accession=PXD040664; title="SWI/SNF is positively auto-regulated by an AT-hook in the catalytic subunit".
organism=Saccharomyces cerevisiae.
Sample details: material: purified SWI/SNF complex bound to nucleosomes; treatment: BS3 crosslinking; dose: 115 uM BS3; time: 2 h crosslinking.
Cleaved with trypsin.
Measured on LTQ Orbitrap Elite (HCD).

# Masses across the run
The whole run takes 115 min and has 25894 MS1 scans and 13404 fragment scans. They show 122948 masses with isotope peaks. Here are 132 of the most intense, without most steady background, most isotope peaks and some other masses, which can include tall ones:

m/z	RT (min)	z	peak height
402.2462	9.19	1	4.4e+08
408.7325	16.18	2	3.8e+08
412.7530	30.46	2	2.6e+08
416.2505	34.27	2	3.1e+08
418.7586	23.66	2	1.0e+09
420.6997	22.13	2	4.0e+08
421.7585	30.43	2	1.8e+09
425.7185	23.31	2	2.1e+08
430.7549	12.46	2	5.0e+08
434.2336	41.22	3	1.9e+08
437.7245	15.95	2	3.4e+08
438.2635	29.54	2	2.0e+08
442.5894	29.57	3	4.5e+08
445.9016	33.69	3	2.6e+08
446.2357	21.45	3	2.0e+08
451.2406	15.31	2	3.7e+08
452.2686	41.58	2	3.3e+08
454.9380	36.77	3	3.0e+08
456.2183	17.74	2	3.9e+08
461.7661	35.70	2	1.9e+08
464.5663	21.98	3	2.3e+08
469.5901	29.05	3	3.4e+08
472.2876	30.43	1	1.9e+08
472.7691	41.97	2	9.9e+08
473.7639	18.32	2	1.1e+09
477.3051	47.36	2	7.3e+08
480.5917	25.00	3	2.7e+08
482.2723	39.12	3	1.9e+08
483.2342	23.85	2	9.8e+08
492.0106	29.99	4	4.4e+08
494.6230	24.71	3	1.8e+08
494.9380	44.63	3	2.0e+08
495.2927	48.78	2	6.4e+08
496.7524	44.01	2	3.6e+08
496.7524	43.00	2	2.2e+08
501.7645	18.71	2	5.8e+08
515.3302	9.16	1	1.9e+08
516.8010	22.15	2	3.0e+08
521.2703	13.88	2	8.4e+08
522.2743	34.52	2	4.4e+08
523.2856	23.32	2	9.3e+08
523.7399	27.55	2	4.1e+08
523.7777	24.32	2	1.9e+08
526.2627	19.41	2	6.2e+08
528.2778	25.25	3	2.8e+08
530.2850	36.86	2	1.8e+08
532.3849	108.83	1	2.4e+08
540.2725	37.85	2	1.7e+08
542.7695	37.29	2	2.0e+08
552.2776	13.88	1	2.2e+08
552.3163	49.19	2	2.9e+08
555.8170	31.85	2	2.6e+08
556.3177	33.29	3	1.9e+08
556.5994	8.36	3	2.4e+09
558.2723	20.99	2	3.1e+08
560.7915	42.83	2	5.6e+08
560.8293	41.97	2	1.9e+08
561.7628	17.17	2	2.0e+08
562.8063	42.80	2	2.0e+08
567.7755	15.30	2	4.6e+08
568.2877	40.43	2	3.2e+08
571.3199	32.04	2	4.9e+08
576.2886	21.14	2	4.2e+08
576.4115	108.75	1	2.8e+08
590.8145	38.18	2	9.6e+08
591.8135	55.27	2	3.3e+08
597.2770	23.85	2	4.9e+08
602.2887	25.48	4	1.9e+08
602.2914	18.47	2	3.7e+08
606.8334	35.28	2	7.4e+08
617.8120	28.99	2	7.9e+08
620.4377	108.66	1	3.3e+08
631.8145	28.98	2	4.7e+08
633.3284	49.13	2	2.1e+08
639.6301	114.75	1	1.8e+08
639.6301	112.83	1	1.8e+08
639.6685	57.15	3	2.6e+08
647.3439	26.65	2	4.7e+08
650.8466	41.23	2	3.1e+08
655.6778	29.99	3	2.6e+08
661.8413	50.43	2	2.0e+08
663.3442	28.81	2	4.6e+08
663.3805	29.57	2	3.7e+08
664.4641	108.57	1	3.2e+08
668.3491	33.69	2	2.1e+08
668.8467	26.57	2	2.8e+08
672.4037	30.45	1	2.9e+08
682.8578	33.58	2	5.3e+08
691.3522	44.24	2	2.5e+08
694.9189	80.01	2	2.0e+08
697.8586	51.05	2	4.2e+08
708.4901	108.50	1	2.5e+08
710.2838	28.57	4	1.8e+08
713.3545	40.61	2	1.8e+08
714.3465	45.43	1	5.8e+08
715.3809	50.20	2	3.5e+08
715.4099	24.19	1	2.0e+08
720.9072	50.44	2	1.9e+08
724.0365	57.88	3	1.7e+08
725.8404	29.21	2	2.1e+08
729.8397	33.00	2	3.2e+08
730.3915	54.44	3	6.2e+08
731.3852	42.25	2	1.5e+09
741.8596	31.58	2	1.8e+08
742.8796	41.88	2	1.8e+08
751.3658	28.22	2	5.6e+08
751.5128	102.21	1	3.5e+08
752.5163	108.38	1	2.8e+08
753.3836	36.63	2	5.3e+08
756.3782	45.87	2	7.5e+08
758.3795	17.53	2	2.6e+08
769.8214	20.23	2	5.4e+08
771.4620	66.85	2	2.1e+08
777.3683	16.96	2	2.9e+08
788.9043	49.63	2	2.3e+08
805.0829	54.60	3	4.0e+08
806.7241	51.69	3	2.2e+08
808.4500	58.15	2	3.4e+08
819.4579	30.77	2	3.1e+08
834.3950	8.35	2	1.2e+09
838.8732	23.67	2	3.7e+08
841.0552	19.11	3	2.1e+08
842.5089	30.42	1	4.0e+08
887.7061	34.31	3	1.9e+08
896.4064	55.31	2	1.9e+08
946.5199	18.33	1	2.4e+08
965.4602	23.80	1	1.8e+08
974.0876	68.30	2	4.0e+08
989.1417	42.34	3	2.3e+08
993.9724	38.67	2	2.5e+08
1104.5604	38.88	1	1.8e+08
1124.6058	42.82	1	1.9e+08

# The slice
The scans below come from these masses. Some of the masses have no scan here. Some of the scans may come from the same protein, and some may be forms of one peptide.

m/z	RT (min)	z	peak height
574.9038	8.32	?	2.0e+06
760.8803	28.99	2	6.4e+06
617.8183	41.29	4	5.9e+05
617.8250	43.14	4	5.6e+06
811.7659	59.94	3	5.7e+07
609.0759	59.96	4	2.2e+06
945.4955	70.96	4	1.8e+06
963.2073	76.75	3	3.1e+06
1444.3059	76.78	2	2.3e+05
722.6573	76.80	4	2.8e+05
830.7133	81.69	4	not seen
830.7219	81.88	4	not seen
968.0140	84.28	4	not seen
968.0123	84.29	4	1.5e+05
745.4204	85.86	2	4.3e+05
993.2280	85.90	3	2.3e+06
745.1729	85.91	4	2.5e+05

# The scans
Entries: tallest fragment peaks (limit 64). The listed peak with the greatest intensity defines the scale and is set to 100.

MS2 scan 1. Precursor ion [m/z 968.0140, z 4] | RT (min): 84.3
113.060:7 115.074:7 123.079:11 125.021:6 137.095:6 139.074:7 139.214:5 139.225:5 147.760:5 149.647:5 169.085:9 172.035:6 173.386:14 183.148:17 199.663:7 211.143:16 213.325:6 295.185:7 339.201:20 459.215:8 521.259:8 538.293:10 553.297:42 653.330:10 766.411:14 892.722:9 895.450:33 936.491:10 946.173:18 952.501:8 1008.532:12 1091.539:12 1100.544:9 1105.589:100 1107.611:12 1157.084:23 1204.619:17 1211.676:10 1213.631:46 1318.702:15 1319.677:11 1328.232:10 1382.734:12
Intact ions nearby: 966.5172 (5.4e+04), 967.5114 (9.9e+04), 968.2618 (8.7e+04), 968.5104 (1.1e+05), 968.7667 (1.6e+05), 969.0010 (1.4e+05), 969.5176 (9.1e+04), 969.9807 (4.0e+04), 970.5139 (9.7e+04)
Fragment assignments: int(LP-CO) 183.15, int(LP) 211.14, int(PLQ) 339.20, y4 538.29, y9++ 553.30, y5 653.33, y6 766.41, y7 895.45, y8 1008.53, b20-H2O++ 1091.54, b20++ 1100.54, y9 1105.59, b21++ 1157.08, b22-H2O++ 1204.62, y21++ 1211.68, b22++ 1213.63, b24++ 1318.70, b25++ 1382.73
Best match: ESSPDTM(ox)KLTDLLSLINSTHLLPLQPIEIDYTVR, probability 90%

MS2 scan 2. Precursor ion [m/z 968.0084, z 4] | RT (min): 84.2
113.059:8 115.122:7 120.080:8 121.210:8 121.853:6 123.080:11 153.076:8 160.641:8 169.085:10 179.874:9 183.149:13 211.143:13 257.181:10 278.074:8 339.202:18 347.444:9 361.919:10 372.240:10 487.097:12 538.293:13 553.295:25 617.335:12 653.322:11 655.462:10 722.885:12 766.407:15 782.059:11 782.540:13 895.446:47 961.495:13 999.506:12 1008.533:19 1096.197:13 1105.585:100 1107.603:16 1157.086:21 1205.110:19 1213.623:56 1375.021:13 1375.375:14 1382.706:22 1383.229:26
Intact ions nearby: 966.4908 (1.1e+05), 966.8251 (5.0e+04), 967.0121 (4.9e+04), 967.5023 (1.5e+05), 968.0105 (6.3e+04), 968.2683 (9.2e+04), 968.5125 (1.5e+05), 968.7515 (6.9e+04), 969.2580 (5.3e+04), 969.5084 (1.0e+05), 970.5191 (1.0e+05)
The same precursor as scan 1 and at about the same time. The peaks in common include that scan's b25++, y4, y5, y6, y7, y8, y9 and y9++.
Fragment assignments: int(LP-CO) 183.15, int(LP) 211.14, int(PLQ) 339.20, y4 538.29, y9++ 553.30, y10++ 617.34, y5 653.32, y6 766.41, y7 895.45, y8 1008.53, y9 1105.59, b21++ 1157.09, b22-NH3++ 1205.11, b22++ 1213.62, b25++ 1382.71
Best match: ESSPDTM(ox)KLTDLLSLINSTHLLPLQPIEIDYTVR, probability 90%

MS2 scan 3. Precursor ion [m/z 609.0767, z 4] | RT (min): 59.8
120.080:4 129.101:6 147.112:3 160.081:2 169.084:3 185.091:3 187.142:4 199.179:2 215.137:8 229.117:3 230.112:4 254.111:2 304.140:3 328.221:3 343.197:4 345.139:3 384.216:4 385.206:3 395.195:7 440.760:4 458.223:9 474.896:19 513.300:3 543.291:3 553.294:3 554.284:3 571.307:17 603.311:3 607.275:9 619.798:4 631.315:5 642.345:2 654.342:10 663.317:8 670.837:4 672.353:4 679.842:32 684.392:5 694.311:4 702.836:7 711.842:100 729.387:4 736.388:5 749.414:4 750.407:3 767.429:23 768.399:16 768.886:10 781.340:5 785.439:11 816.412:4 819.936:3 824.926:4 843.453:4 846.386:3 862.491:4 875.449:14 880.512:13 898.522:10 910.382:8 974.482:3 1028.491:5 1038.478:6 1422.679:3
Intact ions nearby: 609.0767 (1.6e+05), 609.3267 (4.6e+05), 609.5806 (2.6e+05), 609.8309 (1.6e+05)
Fragment assignments: y1-H2O 129.10, y1 147.11, int(PS) 185.09, int(IT-CO) 187.14, int(IT) 215.14, b2 229.12, int(TQ) 230.11, y5++ 304.14, int(LIT) 328.22, int(TQL) 343.20, int(DTQ) 345.14, int(LPSS) 385.21, y3 395.20, b4 458.22, y13+++ 474.90, int(PSSLK) 513.30, b5-H2O 553.29, b5-NH3 554.28, b5 571.31, y5 607.28, y11++ 619.80, y12-CH4SO++ 631.32, int(PSSLKE) 642.35, y12++ 663.32, y13-CH4SO++ 679.84, b6 684.39, y6 694.31, y13-H2O++ 702.84, y13++ 711.84, b7-H2O 767.43, y7 781.34, b7 785.44, y15-NH3++ 816.41, y15++ 824.93, y16-CH4SO++ 843.45, y8-CH4SO 846.39, y16++ 875.45, b8-H2O 880.51, b8 898.52, y8 910.38, y9-CH4SO 974.48, y9 1038.48, y13 1422.68
Best match: LDTQLITLLPSSLKESSPDTM(ox)K, probability 99%

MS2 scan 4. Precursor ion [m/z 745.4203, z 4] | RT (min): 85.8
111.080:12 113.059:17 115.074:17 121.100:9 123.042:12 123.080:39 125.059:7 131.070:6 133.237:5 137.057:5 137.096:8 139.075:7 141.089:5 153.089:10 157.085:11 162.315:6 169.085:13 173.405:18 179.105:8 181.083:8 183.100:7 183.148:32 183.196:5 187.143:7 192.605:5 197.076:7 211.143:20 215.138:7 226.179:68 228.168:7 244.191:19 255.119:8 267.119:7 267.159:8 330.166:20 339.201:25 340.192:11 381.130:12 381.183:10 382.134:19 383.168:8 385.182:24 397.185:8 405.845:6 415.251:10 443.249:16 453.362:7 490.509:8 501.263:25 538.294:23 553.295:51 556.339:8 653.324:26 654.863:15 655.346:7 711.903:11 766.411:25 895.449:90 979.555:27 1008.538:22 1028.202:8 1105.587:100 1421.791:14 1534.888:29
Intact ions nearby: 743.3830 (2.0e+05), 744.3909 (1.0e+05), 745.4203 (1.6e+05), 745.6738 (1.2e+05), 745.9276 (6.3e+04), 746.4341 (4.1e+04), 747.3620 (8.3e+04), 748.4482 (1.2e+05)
Fragment assignments: int(LP-CO) 183.15, a2 187.14, int(LP) 211.14, b2 215.14, b3 330.17, int(PLQ) 339.20, b4 443.25, y4 538.29, y9++ 553.30, b5 556.34, y5 653.32, b12++ 654.86, y6 766.41, y7 895.45, y8 1008.54, y9 1105.59, b13 1421.79, b14 1534.89
Best match: LTDLLSLINSTHLLPLQPIEIDYTVR via the M+1 peak, probability 90%; LTDLLSLINSTHLLPLQ(deam)PIEIDYTVR, probability 5%

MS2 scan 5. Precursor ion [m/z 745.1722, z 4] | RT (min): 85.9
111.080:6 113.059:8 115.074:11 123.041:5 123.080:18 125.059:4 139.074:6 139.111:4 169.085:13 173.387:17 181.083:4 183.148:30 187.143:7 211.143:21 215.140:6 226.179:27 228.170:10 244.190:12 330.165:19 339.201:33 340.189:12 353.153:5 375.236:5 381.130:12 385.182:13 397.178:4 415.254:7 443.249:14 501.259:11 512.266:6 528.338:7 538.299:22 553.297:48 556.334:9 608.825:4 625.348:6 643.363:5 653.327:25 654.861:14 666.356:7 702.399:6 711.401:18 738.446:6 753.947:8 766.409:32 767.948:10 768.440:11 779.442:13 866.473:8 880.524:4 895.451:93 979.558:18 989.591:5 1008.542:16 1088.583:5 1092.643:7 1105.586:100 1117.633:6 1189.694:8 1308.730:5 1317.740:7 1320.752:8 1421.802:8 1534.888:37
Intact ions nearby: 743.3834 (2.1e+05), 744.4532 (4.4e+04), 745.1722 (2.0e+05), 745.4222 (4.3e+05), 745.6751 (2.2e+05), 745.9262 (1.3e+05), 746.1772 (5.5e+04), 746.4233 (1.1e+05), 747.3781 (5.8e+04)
Relative to scan 2, this peptide measures about 891.34 Da lighter. Recurring here: that scan's y4, y5, y6, y7, y8, y9 and y9++. Moved by the same mass, divided by the ion's charge: scan 2's b21++ to 711.40 (b13++ here), b22++ to 767.95 (b14++ here).
Fragment assignments: int(LP-CO) 183.15, a2 187.14, int(LP) 211.14, b2 215.14, b3 330.17, int(PLQ) 339.20, int(PIE) 340.19, y3 375.24, a4 415.25, b4 443.25, a5 528.34, y4 538.30, y9++ 553.30, b5 556.33, b6-H2O 625.35, b6 643.36, y5 653.33, b12++ 654.86, b13-H2O++ 702.40, b13++ 711.40, b7-H2O 738.45, y6 766.41, b14++ 767.95, y7 895.45, y8 1008.54, y9 1105.59, b12 1308.73, b13 1421.80, b14 1534.89
Best match: LTDLLSLINSTHLLPLQPIEIDYTVR, probability 99%

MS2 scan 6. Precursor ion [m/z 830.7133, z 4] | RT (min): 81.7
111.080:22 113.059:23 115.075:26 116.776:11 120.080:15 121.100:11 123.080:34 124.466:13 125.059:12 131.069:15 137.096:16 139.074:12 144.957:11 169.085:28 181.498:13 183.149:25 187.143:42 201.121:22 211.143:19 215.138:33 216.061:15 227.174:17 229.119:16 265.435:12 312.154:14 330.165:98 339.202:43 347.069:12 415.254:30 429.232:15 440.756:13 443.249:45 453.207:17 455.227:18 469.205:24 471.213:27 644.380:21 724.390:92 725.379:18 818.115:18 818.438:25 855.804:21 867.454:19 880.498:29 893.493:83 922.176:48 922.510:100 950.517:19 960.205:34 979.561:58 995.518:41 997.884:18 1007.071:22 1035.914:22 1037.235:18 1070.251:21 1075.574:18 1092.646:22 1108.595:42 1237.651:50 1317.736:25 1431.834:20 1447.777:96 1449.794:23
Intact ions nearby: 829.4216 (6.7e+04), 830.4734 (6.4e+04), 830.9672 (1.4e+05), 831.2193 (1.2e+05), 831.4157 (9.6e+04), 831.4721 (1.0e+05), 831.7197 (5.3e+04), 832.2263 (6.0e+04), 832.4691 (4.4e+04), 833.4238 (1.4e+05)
Relative to scan 5, the neutral mass is about 342.16 Da heavier. Shared peaks include that scan's b2, b3 and b4. Shifted by that mass, divided by the ion's charge: scan 5's y6 to 1108.60 (y9 here), y9 to 1447.78 (y12 here), y9++ to 724.39 (y12++ here).
Fragment assignments: int(LP-CO) 183.15, a2 187.14, int(LS) 201.12, int(LP) 211.14, b2 215.14, int(LL) 227.17, int(DL) 229.12, b3-H2O 312.15, b3 330.17, int(PLQ) 339.20, a4 415.25, int(DLLS) 429.23, y7++ 440.76, b4 443.25, y12++ 724.39, y7 880.50, y15++ 893.49, y24+++ 922.18, y24+++ 13C 922.51, y8 995.52, y27+++ 1035.91, y9 1108.60, y10 1237.65, y12 1447.78
Best match: LTDLLSLINSTHLLPLQPIEIDYTVRVDK, probability 90%

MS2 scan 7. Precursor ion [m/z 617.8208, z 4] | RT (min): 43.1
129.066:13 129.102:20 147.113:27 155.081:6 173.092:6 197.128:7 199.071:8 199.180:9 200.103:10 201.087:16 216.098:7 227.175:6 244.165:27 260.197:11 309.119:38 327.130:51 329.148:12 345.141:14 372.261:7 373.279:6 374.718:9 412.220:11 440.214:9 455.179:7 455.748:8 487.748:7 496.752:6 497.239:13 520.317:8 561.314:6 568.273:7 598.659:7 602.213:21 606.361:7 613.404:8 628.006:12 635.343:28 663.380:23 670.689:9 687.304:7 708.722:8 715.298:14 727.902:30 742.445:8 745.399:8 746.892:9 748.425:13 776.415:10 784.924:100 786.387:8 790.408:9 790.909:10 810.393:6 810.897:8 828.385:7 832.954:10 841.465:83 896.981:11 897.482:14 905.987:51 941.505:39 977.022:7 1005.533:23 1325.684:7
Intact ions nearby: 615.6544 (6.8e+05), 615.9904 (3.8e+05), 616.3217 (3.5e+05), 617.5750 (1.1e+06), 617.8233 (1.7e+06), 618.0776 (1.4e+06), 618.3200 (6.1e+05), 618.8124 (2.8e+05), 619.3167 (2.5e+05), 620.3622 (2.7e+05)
Fragment assignments: int(GA) 129.07, y1-H2O 129.10, y1 147.11, int(AE-CO) 173.09, b2-H2O 199.07, int(GAA) 200.10, int(AE) 201.09, int(SQ) 216.10, y2 244.17, b3-H2O 327.13, int(GAAE) 329.15, b3 345.14, y3 372.26, b4-H2O 440.21, b5-H2O 497.24, y14+++ 561.31, b6-H2O 568.27, y10++ 606.36, y5 613.40, y16+++ 628.01, y11++ 663.38, y18+++ 670.69, y12++ 727.90, y6 742.45, y13-NH3++ 776.42, y13++ 784.92, y14-NH3++ 832.95, y14++ 841.47, y15-H2O++ 896.98, y15-NH3++ 897.48, y15++ 905.99, y16++ 941.51, y17++ 977.02, y18++ 1005.53
Best match: ESQIGAAELNENARELEQIKPK via the M+1 peak, probability 99%

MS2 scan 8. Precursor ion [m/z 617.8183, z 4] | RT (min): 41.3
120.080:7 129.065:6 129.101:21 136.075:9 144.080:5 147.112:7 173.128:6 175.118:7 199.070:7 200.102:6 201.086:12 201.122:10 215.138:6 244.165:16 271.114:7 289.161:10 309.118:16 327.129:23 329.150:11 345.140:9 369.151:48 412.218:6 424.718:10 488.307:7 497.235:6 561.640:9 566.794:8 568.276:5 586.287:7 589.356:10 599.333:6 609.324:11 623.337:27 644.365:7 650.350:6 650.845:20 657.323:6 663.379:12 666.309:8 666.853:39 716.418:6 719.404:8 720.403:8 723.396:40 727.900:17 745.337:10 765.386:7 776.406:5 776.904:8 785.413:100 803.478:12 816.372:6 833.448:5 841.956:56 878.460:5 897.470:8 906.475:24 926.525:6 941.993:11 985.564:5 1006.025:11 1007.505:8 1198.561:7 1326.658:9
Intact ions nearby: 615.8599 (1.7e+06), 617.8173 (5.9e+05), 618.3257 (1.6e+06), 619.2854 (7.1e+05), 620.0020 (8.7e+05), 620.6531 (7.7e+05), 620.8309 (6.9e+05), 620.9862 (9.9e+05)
Fragment assignments: int(GA) 129.07, y1-H2O 129.10, y1 147.11, b2-H2O 199.07, int(GAA) 200.10, int(AE) 201.09, y2 244.17, b3-H2O 327.13, b3 345.14, b5-H2O 497.24, y14+++ 561.64, b6-H2O 568.28, b6 586.29, b7 657.32, y11++ 663.38, y12++ 727.90, y13-H2O++ 776.41, y13-NH3++ 776.90, y13++ 785.41, y14-NH3++ 833.45, y14++ 841.96, y15-H2O++ 897.47, y15++ 906.48, y16++ 941.99, y18++ 1006.03
Best match: ESQIGAAELN(deam)ENARELEQIKPK, probability 90%

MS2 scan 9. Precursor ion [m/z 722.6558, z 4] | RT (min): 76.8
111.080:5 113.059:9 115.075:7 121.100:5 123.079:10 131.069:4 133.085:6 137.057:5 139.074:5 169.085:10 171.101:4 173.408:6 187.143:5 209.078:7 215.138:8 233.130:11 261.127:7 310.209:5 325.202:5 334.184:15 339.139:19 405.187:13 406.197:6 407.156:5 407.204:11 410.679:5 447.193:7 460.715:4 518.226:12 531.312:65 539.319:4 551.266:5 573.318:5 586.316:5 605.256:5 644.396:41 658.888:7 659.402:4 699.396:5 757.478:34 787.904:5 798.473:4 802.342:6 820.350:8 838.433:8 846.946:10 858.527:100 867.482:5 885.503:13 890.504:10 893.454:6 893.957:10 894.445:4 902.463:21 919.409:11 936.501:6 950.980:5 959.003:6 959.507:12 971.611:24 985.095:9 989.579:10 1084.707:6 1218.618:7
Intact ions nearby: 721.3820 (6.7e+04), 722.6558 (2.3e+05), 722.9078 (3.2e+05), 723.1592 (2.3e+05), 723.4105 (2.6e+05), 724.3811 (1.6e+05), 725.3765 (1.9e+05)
Fragment assignments: int(IT-CO) 187.14, int(IT) 215.14, a2 233.13, b2 261.13, b4 447.19, b5 518.23, y5 531.31, b6 605.26, y6 644.40, y7 757.48, b15++ 787.90, b8-H2O 802.34, b8 820.35, b16++ 838.43, y8 858.53, b17-H2O++ 893.45, b17-NH3++ 893.96, b17++ 902.46, b9 919.41, b18++ 959.00, b18++ 13C 959.51, y9 971.61, y18++ 985.10, y10 1084.71, b12 1218.62
Best match: M(ox)LDAASSQVSIVKLDTQLITLLPSSLK, probability 99%

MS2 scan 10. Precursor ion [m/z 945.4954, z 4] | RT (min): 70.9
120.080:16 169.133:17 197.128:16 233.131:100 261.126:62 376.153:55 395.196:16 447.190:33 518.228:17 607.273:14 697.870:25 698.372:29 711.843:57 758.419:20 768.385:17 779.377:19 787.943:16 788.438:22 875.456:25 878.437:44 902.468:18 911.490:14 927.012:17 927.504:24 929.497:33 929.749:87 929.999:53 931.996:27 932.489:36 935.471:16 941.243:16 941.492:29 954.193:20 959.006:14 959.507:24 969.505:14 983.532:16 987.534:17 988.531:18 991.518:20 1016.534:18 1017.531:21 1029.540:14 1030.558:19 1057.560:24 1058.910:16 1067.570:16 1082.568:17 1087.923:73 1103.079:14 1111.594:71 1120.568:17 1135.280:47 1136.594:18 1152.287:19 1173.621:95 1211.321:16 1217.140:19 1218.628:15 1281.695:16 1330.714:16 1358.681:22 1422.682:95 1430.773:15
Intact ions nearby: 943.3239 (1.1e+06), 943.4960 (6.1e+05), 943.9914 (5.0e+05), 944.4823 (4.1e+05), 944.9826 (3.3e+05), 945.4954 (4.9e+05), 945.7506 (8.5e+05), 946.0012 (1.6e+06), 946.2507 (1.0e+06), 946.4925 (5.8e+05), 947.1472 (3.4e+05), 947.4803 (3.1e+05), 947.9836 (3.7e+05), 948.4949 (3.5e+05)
Compared with scan 9, the neutral mass is about 891.36 Da heavier. The peaks in common include scan 9's b2, b4, b5, b17++ and b18++. Shifted by that mass, divided by the ion's charge: scan 9's y5 to 1422.68 (y13 here), y18++ to 1430.77 (y26++ here).
Fragment assignments: b2-CH4SO 197.13, a2 233.13, b2 261.13, b3 376.15, y3 395.20, b4 447.19, b5 518.23, y5 607.27, y13++ 711.84, y14++ 768.39, y16++ 875.46, b17++ 902.47, prec-CH4SO++++ 929.50, prec-CH4SO++++ 13C 929.75, prec-CH4SO++++ 13C2 930.00, y17++ 932.00, y17++ 13C 932.49, prec-NH3++++ 941.24, prec-NH3++++ 13C 941.49, y26+++ 954.19, b18++ 959.01, b18++ 13C 959.51, y18++ 988.53, b20-NH3++ 1057.56, y29+++ 1058.91, y30+++ 1087.92, y20++ 1103.08, y31+++ 1111.59, y32+++ 1135.28, y33+++ 1173.62, y34+++ 1211.32, y22++ 1217.14, y24++ 1330.71, y13-CH4SO 1358.68, y13 1422.68, y26++ 1430.77
Best match: M(ox)LDAASSQVSIVKLDTQLITLLPSSLKESSPDTM(ox)K, probability 99%

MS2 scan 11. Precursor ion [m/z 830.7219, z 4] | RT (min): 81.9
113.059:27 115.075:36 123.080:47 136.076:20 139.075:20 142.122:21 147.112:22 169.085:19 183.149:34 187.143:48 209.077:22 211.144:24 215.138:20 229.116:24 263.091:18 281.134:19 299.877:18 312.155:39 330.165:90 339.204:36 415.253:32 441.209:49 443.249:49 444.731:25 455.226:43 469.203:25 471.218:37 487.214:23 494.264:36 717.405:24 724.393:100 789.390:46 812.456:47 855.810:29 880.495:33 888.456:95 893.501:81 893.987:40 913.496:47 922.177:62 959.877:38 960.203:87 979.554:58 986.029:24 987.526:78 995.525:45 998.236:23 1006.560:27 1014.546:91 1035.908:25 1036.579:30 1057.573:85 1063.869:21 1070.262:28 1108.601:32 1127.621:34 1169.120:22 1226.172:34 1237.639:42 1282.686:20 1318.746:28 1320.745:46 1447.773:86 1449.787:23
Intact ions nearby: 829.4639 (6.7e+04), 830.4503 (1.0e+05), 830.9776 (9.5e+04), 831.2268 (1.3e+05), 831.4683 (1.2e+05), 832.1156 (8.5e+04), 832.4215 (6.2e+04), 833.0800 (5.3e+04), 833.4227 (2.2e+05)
Same precursor as scan 6 and at about the same time. Shared peaks include scan 6's y8, y9, y10, y12, y12++, y15++, y24+++ and y27+++.
Fragment assignments: immonium Y 136.08, y1 147.11, a2 187.14, b2 215.14, b3-H2O 312.16, b3 330.17, int(PLQ) 339.20, a4 415.25, b4 443.25, y12++ 724.39, y7 880.50, y15++ 893.50, y24+++ 922.18, y25+++ 959.88, y25+++ 13C 960.20, y8 995.53, y17++ 1006.56, y27+++ 1035.91, y9 1108.60, y21++ 1226.17, y10 1237.64, y22++ 1282.69, y12 1447.77
Best match: LTDLLSLINSTHLLPLQPIEIDYTVRVDK, probability 99%

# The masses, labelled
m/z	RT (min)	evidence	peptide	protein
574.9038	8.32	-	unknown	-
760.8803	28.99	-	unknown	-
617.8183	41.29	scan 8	ESQIGAAELN(deam)ENARELEQIKPK	SNF12
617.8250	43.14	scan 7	ESQIGAAELNENARELEQIKPK via the M+1 peak	SNF12
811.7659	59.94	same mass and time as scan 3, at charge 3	LDTQLITLLPSSLKESSPDTM(ox)K	SNF12
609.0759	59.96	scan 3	LDTQLITLLPSSLKESSPDTM(ox)K	SNF12
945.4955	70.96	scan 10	M(ox)LDAASSQVSIVKLDTQLITLLPSSLKESSPDTM(ox)K	SNF12
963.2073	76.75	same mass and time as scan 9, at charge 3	M(ox)LDAASSQVSIVKLDTQLITLLPSSLK	SNF12
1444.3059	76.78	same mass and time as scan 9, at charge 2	M(ox)LDAASSQVSIVKLDTQLITLLPSSLK	SNF12
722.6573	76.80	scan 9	M(ox)LDAASSQVSIVKLDTQLITLLPSSLK	SNF12
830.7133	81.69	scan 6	LTDLLSLINSTHLLPLQPIEIDYTVRVDK	SNF12
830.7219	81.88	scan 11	LTDLLSLINSTHLLPLQPIEIDYTVRVDK	SNF12
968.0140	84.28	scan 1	ESSPDTM(ox)KLTDLLSLINSTHLLPLQPIEIDYTVR	SNF12
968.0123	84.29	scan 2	ESSPDTM(ox)KLTDLLSLINSTHLLPLQPIEIDYTVR	SNF12
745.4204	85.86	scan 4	LTDLLSLINSTHLLPLQPIEIDYTVR via the M+1 peak	SNF12
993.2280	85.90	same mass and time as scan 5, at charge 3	LTDLLSLINSTHLLPLQPIEIDYTVR	SNF12
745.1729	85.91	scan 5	LTDLLSLINSTHLLPLQPIEIDYTVR	SNF12

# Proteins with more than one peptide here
- Scans 1, 2, 3, 4, 5, 6, 7, 8, 9, 10 and 11: 7 peptides of Transcription regulatory protein SNF12 (SNF12, P53628). These scans cover residues 368-431 and 458-479 of its 566 residues.